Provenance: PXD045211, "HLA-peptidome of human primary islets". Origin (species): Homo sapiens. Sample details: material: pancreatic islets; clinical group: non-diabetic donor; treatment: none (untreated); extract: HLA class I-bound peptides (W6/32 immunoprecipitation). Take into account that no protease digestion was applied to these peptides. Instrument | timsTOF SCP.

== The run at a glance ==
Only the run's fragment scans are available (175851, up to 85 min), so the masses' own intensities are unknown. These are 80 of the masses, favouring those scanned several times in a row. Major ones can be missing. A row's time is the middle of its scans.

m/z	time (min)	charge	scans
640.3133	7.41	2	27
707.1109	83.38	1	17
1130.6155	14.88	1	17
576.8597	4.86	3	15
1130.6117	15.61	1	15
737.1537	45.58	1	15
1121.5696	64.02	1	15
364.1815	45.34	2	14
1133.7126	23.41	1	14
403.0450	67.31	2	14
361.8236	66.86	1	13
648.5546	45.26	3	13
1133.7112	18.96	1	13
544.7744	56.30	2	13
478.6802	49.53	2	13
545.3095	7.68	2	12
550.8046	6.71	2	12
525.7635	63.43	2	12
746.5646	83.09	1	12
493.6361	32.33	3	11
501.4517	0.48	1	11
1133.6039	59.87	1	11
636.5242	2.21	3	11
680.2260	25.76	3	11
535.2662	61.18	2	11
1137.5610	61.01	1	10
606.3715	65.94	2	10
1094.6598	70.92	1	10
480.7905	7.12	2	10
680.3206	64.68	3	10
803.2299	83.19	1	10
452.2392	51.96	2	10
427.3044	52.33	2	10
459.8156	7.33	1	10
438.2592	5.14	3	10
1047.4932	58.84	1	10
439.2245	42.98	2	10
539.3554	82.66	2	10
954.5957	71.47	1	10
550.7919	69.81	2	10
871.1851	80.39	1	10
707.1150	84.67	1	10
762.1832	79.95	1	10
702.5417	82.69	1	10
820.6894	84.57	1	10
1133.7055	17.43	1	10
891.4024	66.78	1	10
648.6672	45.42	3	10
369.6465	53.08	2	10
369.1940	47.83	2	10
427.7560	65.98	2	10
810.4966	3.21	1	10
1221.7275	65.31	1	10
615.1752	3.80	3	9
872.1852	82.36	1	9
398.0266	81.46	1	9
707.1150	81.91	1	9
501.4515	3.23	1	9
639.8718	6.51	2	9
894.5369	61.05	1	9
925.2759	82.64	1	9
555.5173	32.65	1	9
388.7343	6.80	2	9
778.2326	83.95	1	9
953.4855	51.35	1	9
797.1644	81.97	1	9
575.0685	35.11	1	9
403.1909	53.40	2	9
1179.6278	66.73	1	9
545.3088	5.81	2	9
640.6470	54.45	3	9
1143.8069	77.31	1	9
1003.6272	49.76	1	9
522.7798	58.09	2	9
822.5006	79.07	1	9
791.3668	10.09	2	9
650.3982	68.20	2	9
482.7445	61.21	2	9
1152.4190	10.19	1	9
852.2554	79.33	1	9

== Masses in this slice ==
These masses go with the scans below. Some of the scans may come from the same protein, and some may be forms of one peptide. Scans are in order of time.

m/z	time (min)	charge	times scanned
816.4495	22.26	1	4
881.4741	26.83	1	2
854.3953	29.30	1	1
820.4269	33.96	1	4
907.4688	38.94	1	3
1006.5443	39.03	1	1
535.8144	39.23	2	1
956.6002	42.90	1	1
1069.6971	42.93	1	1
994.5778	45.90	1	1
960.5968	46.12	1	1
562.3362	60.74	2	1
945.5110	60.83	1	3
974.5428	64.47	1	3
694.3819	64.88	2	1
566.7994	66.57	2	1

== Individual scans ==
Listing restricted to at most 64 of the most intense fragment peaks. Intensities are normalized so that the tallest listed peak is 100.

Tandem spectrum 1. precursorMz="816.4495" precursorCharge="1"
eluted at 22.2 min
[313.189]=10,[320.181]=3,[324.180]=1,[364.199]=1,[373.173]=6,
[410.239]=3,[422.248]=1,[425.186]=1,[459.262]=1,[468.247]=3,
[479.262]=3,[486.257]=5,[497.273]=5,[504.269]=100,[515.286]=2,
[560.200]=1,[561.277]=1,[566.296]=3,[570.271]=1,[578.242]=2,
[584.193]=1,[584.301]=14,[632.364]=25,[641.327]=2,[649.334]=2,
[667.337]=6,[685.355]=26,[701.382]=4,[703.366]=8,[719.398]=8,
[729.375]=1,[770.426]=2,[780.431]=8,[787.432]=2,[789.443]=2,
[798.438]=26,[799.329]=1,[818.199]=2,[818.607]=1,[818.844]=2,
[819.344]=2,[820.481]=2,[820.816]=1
Peak assignments: y(3)+ +STL at 320.18 | y(5)+ +PS at 504.27 | y(6)+ +K at 632.36 | y(7)+ +S at 719.40 | b(3)+ +PSK at 313.19 | b(4)+ +P at 410.24 | b(5)+ +S at 497.27 | b(6)+ +S at 584.30 | b(7)+ +T at 685.36 | y(5)-H2O+ at 486.26 | y(7)-H2O+ at 701.38 | b(5)-H2O+ at 479.26 | b(6)-H2O+ at 566.30 | b(7)-H2O+ at 667.34 | p-H2O+ at 798.44 | internal-PSST at 373.17
Likeliest peptide: PSKPSSTL
Probability: 0.99
Not ruled out: none
From: Protein kinase C and casein kinase substrate in neurons protein 2 (PACSIN2, Q9UNF0)

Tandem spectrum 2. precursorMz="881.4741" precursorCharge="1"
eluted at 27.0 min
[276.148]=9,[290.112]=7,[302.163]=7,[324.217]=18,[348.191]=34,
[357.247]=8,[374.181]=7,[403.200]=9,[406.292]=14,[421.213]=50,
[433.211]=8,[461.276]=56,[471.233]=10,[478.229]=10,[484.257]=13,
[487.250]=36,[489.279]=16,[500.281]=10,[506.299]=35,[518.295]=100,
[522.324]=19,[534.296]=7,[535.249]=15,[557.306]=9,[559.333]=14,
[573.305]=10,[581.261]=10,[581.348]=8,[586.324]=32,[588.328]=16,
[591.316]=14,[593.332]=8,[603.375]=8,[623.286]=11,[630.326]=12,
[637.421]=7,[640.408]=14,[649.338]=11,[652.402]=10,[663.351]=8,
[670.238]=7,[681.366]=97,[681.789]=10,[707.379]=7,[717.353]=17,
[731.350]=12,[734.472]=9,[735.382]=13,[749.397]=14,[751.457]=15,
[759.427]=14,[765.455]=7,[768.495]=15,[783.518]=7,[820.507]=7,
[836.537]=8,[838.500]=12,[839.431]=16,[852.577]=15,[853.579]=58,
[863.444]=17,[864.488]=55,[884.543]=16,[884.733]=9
Peak assignments: y(4)+ at 348.19 | y(5)+ +L at 461.28 | y(6)+ +G at 518.30 | y(7)+ +Y at 681.37 | b(4)+ at 421.21 | b(5)+ +L at 534.30 | b(6)+ +G at 591.32 | b(8)+ +GS at 735.38 | y(6)-H2O+ at 500.28 | y(7)-H2O+ at 663.35 | b(4)-H2O+ at 403.20 | b(6)-H2O+ at 573.31 | b(7)-H2O+ at 630.33 | b(8)-H2O+ at 717.35 | a(5)+ at 506.30 | a(8)+ at 707.38
Likeliest peptide: SLYGLGGSK
Probability: 0.99
Not ruled out: none
From: Keratin, type II cytoskeletal 6A (KRT6A, P02538) (or a close relative), a common contaminant

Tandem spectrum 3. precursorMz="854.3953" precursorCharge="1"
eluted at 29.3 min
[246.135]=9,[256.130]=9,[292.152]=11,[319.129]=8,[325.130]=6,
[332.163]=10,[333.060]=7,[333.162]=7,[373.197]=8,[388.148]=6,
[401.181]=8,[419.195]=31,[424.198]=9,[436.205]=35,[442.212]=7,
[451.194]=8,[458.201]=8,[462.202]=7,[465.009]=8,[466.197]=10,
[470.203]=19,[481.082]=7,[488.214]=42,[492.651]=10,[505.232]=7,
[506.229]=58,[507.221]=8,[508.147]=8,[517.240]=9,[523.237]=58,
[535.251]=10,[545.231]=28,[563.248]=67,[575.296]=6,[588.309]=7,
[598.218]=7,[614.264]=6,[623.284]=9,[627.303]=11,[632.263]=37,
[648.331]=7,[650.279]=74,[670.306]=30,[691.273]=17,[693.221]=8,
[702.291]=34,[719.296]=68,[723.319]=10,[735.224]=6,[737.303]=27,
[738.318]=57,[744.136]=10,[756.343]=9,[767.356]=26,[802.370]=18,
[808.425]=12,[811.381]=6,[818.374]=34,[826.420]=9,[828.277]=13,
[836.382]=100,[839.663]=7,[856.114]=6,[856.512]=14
Peak assignments: y(3)+ +SSV at 292.15 | y(5)+ +SG at 436.21 | y(6)+ +S at 523.24 | y(7)+ +F at 670.31 | y(8)+ +P at 767.36 | b(3)+ +SPF at 332.16 | b(4)+ +S at 419.20 | b(5)+ +S at 506.23 | b(6)+ +G at 563.25 | b(7)+ +S at 650.28 | b(8)+ +S at 737.30 | y(6)-H2O+ at 505.23 | b(4)-H2O+ at 401.18 | b(5)-H2O+ at 488.21 | b(6)-H2O+ at 545.23 | b(7)-H2O+ at 632.26 | b(8)-H2O+ at 719.30 | a(6)+ at 535.25 | p-H2O+ at 836.38 | internal-SSGS at 319.13
Likeliest peptide: SPFSSGSSV
Probability: 0.99
Not ruled out: none
From: Neuron navigator 2 (NAV2, Q8IVL1)

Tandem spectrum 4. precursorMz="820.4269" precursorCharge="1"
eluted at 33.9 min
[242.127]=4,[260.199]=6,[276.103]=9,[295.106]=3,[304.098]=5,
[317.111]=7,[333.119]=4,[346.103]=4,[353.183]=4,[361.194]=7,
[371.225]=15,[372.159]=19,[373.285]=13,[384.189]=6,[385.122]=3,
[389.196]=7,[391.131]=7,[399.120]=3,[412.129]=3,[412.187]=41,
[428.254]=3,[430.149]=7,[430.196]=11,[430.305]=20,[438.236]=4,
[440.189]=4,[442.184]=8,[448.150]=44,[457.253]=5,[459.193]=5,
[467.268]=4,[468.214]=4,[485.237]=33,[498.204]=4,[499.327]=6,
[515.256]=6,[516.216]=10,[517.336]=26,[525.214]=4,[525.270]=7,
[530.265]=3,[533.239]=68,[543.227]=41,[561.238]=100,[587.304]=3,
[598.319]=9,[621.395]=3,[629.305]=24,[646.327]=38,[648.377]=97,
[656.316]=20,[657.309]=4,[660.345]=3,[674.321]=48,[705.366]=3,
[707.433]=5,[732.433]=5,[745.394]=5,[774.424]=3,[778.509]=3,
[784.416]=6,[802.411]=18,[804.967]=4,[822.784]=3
Peak assignments: y(2)+ +LK at 260.20 | y(3)+ +L at 373.29 | y(4)+ +G at 430.31 | y(5)+ +S at 517.34 | y(6)+ +M at 648.38 | b(3)+ +GDM at 304.10 | b(4)+ +S at 391.13 | b(5)+ +G at 448.15 | b(6)+ +L at 561.24 | b(7)+ +L at 674.32 | y(5)-H2O+ at 499.33 | y(7)-H2O+ at 745.39 | b(6)-H2O+ at 543.23 | b(7)-H2O+ at 656.32 | a(3)+ at 276.10 | a(6)+ at 533.24 | a(7)+ at 646.33 | p-H2O+ at 802.41 | internal-SGLL at 371.23 | b(7)-H2O+ isotope at 657.31
Likeliest peptide: GDMSGLLK
Probability: 0.99
Not ruled out: none
From: Angio-associated migratory cell protein (AAMP, Q13685)

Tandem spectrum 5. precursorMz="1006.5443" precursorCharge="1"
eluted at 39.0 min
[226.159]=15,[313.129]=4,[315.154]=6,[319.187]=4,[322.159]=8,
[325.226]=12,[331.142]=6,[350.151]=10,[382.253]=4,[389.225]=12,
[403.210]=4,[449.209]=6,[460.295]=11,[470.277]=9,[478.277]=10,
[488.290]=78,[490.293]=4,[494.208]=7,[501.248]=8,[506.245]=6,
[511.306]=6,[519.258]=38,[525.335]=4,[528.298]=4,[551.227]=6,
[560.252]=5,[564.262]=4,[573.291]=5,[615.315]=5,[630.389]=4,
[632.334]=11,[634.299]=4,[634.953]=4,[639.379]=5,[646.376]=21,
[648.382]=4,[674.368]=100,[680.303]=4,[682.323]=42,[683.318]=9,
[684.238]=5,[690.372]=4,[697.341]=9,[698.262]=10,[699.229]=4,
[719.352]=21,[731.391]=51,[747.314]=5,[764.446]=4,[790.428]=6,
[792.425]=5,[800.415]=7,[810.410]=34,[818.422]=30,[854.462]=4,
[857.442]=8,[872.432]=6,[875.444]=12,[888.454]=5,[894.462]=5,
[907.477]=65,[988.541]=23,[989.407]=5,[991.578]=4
Peak assignments: y(5)+ at 519.26 | y(6)+ +Y at 682.32 | y(7)+ +K at 810.41 | y(8)+ +P at 907.48 | b(3)+ +VPK at 325.23 | b(4)+ +Y at 488.29 | b(5)+ +W at 674.37 | b(6)+ +G at 731.39 | b(7)+ +S at 818.42 | b(8)+ +G at 875.44 | y(5)-H2O+ at 501.25 | b(4)-H2O+ at 470.28 | b(7)-H2O+ at 800.42 | b(8)-H2O+ at 857.44 | a(4)+ at 460.30 | a(5)+ at 646.38 | a(7)+ at 790.43 | internal-PK at 226.16 | internal-WGS-H2O at 313.13 | internal-YW-CO at 322.16 | internal-WGS at 331.14 | internal-YW at 350.15 | internal-PKY at 389.23 | internal-YWGS at 494.21 | internal-PKYWGS at 719.35 | y(6)+ isotope at 683.32
Likeliest peptide: VPKYWGSGL
Probability: 0.99
Not ruled out: none
From: Serine/threonine-protein kinase VRK1 (VRK1, Q99986)

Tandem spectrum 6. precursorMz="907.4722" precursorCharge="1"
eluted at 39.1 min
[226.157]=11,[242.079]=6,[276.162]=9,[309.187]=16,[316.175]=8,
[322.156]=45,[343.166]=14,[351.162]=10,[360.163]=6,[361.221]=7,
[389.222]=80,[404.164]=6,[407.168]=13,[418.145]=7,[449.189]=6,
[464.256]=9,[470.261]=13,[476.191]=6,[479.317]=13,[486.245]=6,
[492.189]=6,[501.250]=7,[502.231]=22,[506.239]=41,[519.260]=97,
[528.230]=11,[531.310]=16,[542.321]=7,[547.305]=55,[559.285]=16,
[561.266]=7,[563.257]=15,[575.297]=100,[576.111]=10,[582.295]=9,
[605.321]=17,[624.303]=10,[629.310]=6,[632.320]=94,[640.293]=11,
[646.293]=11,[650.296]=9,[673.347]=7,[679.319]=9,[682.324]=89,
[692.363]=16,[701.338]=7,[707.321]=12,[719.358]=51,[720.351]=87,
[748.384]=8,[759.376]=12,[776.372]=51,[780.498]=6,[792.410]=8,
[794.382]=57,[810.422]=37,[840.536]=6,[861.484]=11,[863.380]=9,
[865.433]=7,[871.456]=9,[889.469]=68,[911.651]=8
Against scan 5, this peptide measures about 99.07 Da lighter. The peaks in common include scan 5's y(5)+, y(6)+ and y(7)+. Moved by the same mass: scan 5's b(3)+ to 226.16 (b(2)+ here), b(4)+ to 389.22 (b(3)+ here), b(5)+ to 575.30 (b(4)+ here), b(6)+ to 632.32 (b(5)+ here), b(7)+ to 719.36 (b(6)+ here).
Peak assignments: y(5)+ at 519.26 | y(6)+ +Y at 682.32 | y(7)+ +K at 810.42 | b(2)+ +PK at 226.16 | b(3)+ +Y at 389.22 | b(4)+ +W at 575.30 | b(5)+ +G at 632.32 | b(6)+ +S at 719.36 | b(7)+ +G at 776.37 | y(5)-H2O+ at 501.25 | y(7)-H2O+ at 792.41 | a(4)+ at 547.31 | a(7)+ at 748.38 | p-H2O+ at 889.47 | internal-YWG at 407.17
Likeliest peptide: PKYWGSGL
Probability: 0.99
Not ruled out: none
From: Serine/threonine-protein kinase VRK1 (VRK1, Q99986)

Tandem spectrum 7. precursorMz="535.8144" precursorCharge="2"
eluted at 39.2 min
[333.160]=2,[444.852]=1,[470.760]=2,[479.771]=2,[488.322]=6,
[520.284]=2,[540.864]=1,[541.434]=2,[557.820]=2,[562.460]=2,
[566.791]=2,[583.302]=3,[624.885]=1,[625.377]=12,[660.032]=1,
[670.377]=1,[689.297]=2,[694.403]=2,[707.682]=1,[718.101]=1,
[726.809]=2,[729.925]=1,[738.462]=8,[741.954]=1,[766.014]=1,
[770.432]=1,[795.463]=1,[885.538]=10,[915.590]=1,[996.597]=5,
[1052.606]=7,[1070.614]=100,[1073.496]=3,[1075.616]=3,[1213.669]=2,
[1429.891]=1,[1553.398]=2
Peak assignments: y(4)+ at 488.32 | y(5)+ +H at 625.38 | y(6)+ +L at 738.46 | y(7)+ +F at 885.54 | b(3)+ +GQF at 333.16 | b(5)+ +LH at 583.30 | p+ at 1070.61
Likeliest peptide: GQFLHSLRL
Probability: 0.99
Not ruled out: none
From: 11-beta-hydroxysteroid dehydrogenase type 2 (HSD11B2, P80365)

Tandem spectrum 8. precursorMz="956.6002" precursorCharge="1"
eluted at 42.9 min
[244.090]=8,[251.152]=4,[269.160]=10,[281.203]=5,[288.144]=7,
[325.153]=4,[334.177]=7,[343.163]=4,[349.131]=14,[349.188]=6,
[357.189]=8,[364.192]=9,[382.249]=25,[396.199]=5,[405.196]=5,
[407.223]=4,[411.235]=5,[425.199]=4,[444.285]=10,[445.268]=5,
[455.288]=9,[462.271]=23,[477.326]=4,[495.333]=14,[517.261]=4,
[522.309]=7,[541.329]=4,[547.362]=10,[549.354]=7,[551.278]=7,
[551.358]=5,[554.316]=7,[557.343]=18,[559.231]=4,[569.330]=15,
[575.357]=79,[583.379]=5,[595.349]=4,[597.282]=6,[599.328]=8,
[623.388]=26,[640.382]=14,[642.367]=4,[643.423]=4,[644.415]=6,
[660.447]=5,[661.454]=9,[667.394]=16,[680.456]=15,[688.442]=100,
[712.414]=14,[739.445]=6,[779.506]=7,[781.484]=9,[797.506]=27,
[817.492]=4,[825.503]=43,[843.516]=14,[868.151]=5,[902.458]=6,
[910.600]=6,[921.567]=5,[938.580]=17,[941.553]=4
Peak assignments: y(2)+ +HL at 269.16 | y(3)+ +I at 382.25 | y(4)+ +I at 495.33 | y(6)+ +GK at 680.46 | y(7)+ +Y at 843.52 | b(3)+ +LYG at 334.18 | b(4)+ +K at 462.27 | b(5)+ +I at 575.36 | b(6)+ +I at 688.44 | b(7)+ +H at 825.50 | y(2)-H2O+ at 251.15 | y(4)-H2O+ at 477.33 | b(5)-H2O+ at 557.34 | a(5)+ at 547.36 | a(6)+ at 660.45 | a(7)+ at 797.51 | p-H2O+ at 938.58 | internal-YGK at 349.19
Likeliest peptide: LYGKIIHL
Probability: 0.99
Not ruled out: none
From: Chromosome transmission fidelity protein 8 homolog (CHTF8, P0CG13)

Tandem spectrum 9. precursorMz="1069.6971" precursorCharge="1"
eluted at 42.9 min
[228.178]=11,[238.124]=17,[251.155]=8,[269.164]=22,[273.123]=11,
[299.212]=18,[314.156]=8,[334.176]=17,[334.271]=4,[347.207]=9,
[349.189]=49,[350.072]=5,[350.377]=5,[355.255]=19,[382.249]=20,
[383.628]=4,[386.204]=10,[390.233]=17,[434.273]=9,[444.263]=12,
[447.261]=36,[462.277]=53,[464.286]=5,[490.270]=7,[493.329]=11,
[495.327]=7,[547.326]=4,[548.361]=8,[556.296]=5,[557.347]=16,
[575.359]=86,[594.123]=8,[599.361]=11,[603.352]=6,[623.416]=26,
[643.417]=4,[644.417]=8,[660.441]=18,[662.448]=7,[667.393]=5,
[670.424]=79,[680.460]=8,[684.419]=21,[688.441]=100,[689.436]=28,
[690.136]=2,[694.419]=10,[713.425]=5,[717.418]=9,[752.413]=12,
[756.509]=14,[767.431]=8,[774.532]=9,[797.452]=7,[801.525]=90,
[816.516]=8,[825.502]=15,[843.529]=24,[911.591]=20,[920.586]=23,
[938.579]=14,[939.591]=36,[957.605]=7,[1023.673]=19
Relative to scan 8, this peptide measures about 113.10 Da heavier. The peaks in common include scan 8's y(2)+, y(3)+, y(4)+, y(6)+ and y(7)+. Shifted by that mass: scan 8's b(4)+ to 575.36 (b(5)+ here), b(5)+ to 688.44 (b(6)+ here), b(6)+ to 801.53 (b(7)+ here), b(7)+ to 938.58 (b(8)+ here).
Peak assignments: y(2)+ +HL at 269.16 | y(3)+ +I at 382.25 | y(4)+ +I at 495.33 | y(5)+ +K at 623.42 | y(6)+ +G at 680.46 | y(7)+ +Y at 843.53 | b(3)+ +ILY at 390.23 | b(4)+ +G at 447.26 | b(5)+ +K at 575.36 | b(6)+ +I at 688.44 | b(7)+ +I at 801.53 | b(8)+ +H at 938.58 | y(2)-H2O+ at 251.16 | y(8)-NH3+ at 939.59 | b(5)-H2O+ at 557.35 | b(6)-H2O+ at 670.42 | b(8)-H2O+ at 920.59 | a(6)+ at 660.44 | internal-GKI at 299.21 | internal-LYG at 334.18 | internal-YGK at 349.19 | internal-LYGK at 462.28 | b(6)+ isotope at 689.44
Likeliest peptide: ILYGKIIHL
Probability: 0.99
Not ruled out: none
From: Chromosome transmission fidelity protein 8 homolog (CHTF8, P0CG13)

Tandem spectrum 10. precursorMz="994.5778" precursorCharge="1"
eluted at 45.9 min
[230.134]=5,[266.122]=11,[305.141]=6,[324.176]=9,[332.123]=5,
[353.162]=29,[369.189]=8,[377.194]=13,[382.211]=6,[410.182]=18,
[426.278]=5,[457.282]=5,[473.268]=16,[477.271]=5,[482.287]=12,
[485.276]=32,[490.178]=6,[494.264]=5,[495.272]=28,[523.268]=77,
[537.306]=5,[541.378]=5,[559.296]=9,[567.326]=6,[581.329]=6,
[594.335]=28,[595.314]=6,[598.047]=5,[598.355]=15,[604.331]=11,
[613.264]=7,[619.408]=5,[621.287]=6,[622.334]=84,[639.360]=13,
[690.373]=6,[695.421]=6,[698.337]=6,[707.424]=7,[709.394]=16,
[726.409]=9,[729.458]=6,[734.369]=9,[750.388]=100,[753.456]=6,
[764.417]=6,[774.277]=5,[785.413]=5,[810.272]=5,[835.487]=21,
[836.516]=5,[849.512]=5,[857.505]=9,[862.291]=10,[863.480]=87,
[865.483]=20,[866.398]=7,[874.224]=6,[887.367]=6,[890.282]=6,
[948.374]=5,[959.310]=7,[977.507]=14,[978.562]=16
Peak assignments: y(7)+ at 729.46 | y(8)+ +Q at 857.51 | b(2)+ +HQ at 266.12 | b(3)+ +S at 353.16 | b(4)+ +G at 410.18 | b(5)+ +I at 523.27 | b(6)+ +V at 622.33 | b(7)+ +Q at 750.39 | b(8)+ +L at 863.48 | b(6)-H2O+ at 604.33 | a(5)+ at 495.27 | a(6)+ at 594.34 | a(8)+ at 835.49
Likeliest peptide: HQSGIVQLL
Probability: 0.99
Not ruled out: none
From: Angio-associated migratory cell protein (AAMP, Q13685)

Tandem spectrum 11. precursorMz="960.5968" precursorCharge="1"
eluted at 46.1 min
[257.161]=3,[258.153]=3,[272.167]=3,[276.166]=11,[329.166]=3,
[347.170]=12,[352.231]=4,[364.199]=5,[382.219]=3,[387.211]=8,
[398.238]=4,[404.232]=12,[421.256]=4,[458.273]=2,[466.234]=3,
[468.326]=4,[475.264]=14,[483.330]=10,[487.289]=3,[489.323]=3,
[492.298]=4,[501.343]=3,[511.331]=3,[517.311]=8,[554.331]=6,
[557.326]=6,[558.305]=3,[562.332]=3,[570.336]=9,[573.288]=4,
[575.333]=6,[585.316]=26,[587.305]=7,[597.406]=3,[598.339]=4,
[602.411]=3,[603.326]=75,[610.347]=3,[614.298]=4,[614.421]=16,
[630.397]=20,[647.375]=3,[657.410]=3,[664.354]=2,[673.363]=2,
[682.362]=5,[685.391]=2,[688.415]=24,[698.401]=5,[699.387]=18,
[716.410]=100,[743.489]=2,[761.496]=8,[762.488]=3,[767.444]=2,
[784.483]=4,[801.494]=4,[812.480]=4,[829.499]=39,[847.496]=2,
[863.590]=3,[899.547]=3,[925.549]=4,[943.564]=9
Peak assignments: y(5)+ at 614.42 | y(6)+ +F at 761.50 | b(3)+ +AQF at 347.17 | b(4)+ +K at 475.26 | b(5)+ +Q at 603.33 | b(6)+ +L at 716.41 | b(7)+ +L at 829.50 | y(4)-H2O+ at 468.33 | y(5)-NH3+ at 597.41 | b(5)-H2O+ at 585.32 | b(6)-H2O+ at 698.40 | b(6)-NH3+ at 699.39 | b(7)-NH3+ at 812.48 | a(5)+ at 575.33 | a(6)+ at 688.42 | a(7)+ at 801.49 | p-NH3+ at 943.56 | internal-KQ at 257.16 | internal-FK at 276.17 | internal-QFK at 404.23 | internal-KQLL at 483.33 | internal-FKQL at 517.31 | y(6)+ isotope at 762.49
Likeliest peptide: AQFKQLLI
Probability: 0.99
Not ruled out: none
From: Ribonuclease P protein subunit p14 (RPP14, O95059)

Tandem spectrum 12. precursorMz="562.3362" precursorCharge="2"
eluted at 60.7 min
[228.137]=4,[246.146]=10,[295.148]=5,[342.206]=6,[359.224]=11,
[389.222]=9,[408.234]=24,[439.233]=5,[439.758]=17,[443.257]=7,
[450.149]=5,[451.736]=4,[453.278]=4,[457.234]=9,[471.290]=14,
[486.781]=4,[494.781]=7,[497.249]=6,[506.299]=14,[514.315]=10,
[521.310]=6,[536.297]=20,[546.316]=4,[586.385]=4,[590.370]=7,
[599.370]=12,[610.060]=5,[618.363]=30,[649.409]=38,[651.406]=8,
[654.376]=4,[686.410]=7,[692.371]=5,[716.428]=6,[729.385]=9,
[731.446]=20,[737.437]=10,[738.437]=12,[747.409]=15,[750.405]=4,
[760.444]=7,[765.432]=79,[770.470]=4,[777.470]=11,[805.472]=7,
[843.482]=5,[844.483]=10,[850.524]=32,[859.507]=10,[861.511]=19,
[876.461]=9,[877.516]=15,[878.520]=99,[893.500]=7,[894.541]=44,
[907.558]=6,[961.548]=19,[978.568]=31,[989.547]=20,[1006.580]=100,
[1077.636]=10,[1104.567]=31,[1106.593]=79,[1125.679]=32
Peak assignments: y(2)+ +QV at 246.15 | y(3)+ +L at 359.22 | y(4)+ +F at 506.30 | y(7)+ +KLF at 894.54 | b(4)+ at 471.29 | b(5)+ +F at 618.36 | b(6)+ +F at 765.43 | b(7)+ +L at 878.52 | b(7)++ at 439.76 | b(8)+ +Q at 1006.58 | y(2)-H2O+ at 228.14 | y(3)-NH3+ at 342.21 | y(7)-NH3+ at 877.52 | b(4)-H2O+ at 453.28 | b(6)-H2O+ at 747.41 | b(7)-NH3+ at 861.51 | b(8)-NH3+ at 989.55 | b(8)-H2O++ at 494.78 | a(5)+ at 590.37 | a(6)+ at 737.44 | a(7)+ at 850.52 | a(8)+ at 978.57 | internal-FF at 295.15 | internal-FLQ at 389.22 | internal-LFF at 408.23 | internal-LFFL at 521.31
Likeliest peptide: TQKLFFLQV
Probability: 0.99
Not ruled out: none
From: Ezrin (EZR, P15311)

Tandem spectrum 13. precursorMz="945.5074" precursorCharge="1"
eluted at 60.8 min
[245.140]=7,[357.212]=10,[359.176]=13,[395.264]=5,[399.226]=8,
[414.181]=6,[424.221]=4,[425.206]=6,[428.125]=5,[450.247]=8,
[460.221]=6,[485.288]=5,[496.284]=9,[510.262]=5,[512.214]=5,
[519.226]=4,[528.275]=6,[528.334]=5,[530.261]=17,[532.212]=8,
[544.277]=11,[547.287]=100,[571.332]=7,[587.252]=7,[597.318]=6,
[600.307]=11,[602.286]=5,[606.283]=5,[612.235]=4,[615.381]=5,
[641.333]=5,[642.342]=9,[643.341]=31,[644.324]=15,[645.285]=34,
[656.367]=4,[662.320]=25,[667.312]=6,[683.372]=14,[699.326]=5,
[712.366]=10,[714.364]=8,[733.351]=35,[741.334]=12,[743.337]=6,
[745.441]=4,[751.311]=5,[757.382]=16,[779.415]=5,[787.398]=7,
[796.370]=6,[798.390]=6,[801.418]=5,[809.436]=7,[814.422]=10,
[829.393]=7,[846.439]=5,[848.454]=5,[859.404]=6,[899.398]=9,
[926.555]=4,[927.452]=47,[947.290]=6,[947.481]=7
Peak assignments: y(4)+ at 450.25 | y(5)+ +P at 547.29 | y(6)+ +D at 662.32 | y(7)+ +A at 733.35 | y(8)+ +L at 846.44 | b(4)+ at 399.23 | b(5)+ +P at 496.28 | b(6)+ +F at 643.34 | b(7)+ +N at 757.38 | b(8)+ +G at 814.42 | y(5)-NH3+ at 530.26 | y(6)-H2O+ at 644.32 | y(6)-NH3+ at 645.29 | y(8)-NH3+ at 829.39 | b(8)-H2O+ at 796.37 | internal-PFN at 359.18
Likeliest peptide: VLADPFNGI
Probability: 0.99
Not ruled out: none
From: Major facilitator superfamily domain-containing protein 6 (MFSD6, Q6ZSS7)

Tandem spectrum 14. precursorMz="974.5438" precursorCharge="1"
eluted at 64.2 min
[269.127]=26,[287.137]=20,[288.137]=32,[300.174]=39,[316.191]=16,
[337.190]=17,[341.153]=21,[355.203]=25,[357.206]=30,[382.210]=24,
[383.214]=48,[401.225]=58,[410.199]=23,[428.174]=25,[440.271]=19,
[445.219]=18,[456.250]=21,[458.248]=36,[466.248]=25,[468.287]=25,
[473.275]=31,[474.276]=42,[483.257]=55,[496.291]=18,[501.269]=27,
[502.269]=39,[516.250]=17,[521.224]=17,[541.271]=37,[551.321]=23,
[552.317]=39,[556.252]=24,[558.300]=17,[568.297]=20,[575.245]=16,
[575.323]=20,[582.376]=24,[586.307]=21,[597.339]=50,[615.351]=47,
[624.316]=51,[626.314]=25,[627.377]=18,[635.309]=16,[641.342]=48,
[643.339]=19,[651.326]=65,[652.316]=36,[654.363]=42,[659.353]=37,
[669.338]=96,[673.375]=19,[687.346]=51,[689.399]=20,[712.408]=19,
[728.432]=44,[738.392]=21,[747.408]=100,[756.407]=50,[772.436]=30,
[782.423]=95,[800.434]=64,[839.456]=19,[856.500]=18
Peak assignments: y(4)+ at 474.28 | y(5)+ +T at 575.32 | b(3)+ +GQT at 287.14 | b(5)+ +LT at 501.27 | b(6)+ +W at 687.35 | b(7)+ +L at 800.43 | b(4)-H2O+ at 382.21 | b(5)-H2O+ at 483.26 | b(6)-H2O+ at 669.34 | b(7)-H2O+ at 782.42 | a(5)+ at 473.28 | a(6)+ at 659.35 | a(7)+ at 772.44 | internal-TLT at 316.19 | internal-LTW-H2O at 383.21 | internal-LTW at 401.23 | internal-TWLG at 458.25 | internal-TLTW at 502.27
Likeliest peptide: GQTLTWLGV
Probability: 0.99
Not ruled out: none
From: Transmembrane channel-like protein 6 (TMC6, Q7Z403)

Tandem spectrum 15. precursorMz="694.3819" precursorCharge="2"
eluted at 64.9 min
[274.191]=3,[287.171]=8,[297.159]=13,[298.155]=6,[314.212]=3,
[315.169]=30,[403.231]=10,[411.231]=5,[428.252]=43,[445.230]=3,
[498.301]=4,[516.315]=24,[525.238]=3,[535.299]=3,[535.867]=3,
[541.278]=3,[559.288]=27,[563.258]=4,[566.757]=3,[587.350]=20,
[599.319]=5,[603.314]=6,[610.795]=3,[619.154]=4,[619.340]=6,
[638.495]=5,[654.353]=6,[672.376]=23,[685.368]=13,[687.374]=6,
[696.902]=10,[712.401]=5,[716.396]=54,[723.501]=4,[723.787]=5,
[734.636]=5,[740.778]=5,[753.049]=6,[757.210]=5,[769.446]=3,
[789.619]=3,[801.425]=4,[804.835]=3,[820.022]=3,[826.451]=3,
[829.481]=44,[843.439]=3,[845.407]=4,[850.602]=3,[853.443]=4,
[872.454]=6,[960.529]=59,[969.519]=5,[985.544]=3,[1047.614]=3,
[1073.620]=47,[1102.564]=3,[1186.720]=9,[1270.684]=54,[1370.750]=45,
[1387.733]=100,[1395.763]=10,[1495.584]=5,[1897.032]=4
Peak assignments: y(2)+ +RV at 274.19 | y(3)+ +E at 403.23 | y(4)+ +L at 516.32 | y(5)+ +A at 587.35 | y(6)+ +E at 716.40 | y(7)+ +L at 829.48 | y(8)+ +M at 960.53 | y(9)+ +I at 1073.62 | y(10)+ +I at 1186.72 | b(3)+ +NSI at 315.17 | b(4)+ +I at 428.25 | b(5)+ +M at 559.29 | b(6)+ +L at 672.38 | b(7)+ +E at 801.43 | b(8)+ +A at 872.45 | b(9)+ +L at 985.54 | b(11)+ +ER at 1270.68 | y(4)-H2O+ at 498.30 | b(3)-H2O+ at 297.16 | b(4)-NH3+ at 411.23 | b(5)-H2O+ at 541.28 | b(6)-H2O+ at 654.35 | a(3)+ at 287.17 | p-H2O++ at 685.37 | internal-SII at 314.21
Likeliest peptide: NSIIMLEALERV
Probability: 0.99
Not ruled out: none
From: Putative small nuclear ribonucleoprotein G-like protein 15 (SNRPGP15, A8MWD9) (or a close relative)

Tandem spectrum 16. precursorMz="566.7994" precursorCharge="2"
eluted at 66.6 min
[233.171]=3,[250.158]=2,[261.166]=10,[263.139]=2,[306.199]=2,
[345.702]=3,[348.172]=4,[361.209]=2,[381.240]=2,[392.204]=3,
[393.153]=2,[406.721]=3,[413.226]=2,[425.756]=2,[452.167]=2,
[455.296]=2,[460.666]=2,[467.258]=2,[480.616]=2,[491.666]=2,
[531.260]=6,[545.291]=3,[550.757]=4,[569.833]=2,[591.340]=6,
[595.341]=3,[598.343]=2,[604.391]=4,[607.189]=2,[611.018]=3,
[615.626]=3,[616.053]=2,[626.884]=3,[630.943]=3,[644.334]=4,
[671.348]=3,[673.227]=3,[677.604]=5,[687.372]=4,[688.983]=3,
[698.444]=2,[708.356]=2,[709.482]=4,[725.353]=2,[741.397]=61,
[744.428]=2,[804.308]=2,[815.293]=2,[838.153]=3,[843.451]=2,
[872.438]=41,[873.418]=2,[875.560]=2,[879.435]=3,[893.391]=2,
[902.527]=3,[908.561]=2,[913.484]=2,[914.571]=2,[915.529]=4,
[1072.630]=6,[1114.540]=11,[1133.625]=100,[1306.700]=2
Peak assignments: y(4)+ at 531.26 | y(6)+ +PI at 741.40 | y(7)+ +M at 872.44 | b(2)+ +FI at 261.17 | b(3)+ +M at 392.20
Likeliest peptide: FIMPIEVHF
Probability: 0.99
Not ruled out: none
From: Protein ENL (MLLT1, Q03111)

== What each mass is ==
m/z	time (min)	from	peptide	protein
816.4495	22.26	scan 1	PSKPSSTL	PACSIN2
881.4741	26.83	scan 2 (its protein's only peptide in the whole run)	SLYGLGGSK	KRT6A (or a close relative), a contaminant (rests on one peptide)
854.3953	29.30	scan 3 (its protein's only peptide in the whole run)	SPFSSGSSV	NAV2 (rests on one peptide)
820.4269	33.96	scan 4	GDMSGLLK	AAMP
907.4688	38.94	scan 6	PKYWGSGL	VRK1
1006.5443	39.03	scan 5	VPKYWGSGL	VRK1
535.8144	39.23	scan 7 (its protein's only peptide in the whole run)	GQFLHSLRL	HSD11B2 (rests on one peptide)
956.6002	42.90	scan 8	LYGKIIHL	CHTF8
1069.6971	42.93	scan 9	ILYGKIIHL	CHTF8
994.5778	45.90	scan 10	HQSGIVQLL	AAMP
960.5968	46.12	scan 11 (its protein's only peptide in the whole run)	AQFKQLLI	RPP14 (rests on one peptide)
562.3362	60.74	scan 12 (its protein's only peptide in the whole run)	TQKLFFLQV	EZR (rests on one peptide)
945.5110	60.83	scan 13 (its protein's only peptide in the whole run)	VLADPFNGI	MFSD6 (rests on one peptide)
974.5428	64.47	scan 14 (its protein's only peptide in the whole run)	GQTLTWLGV	TMC6 (rests on one peptide)
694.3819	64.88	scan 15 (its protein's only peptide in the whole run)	NSIIMLEALERV	SNRPGP15 (or a close relative) (rests on one peptide)
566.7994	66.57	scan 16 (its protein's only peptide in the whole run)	FIMPIEVHF	MLLT1 (rests on one peptide)

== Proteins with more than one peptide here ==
- Scans 4 and 10: 2 peptides of Angio-associated migratory cell protein (AAMP, Q13685). These scans cover residues 152-159 and 357-365 of its 434 residues.
- Scans 5 and 6: 2 peptides of Serine/threonine-protein kinase VRK1 (VRK1, Q99986). These scans cover residues 110-118 of its 396 residues.
- Scans 8 and 9: 2 peptides of Chromosome transmission fidelity protein 8 homolog (CHTF8, P0CG13). These scans cover residues 58-66 of its 121 residues.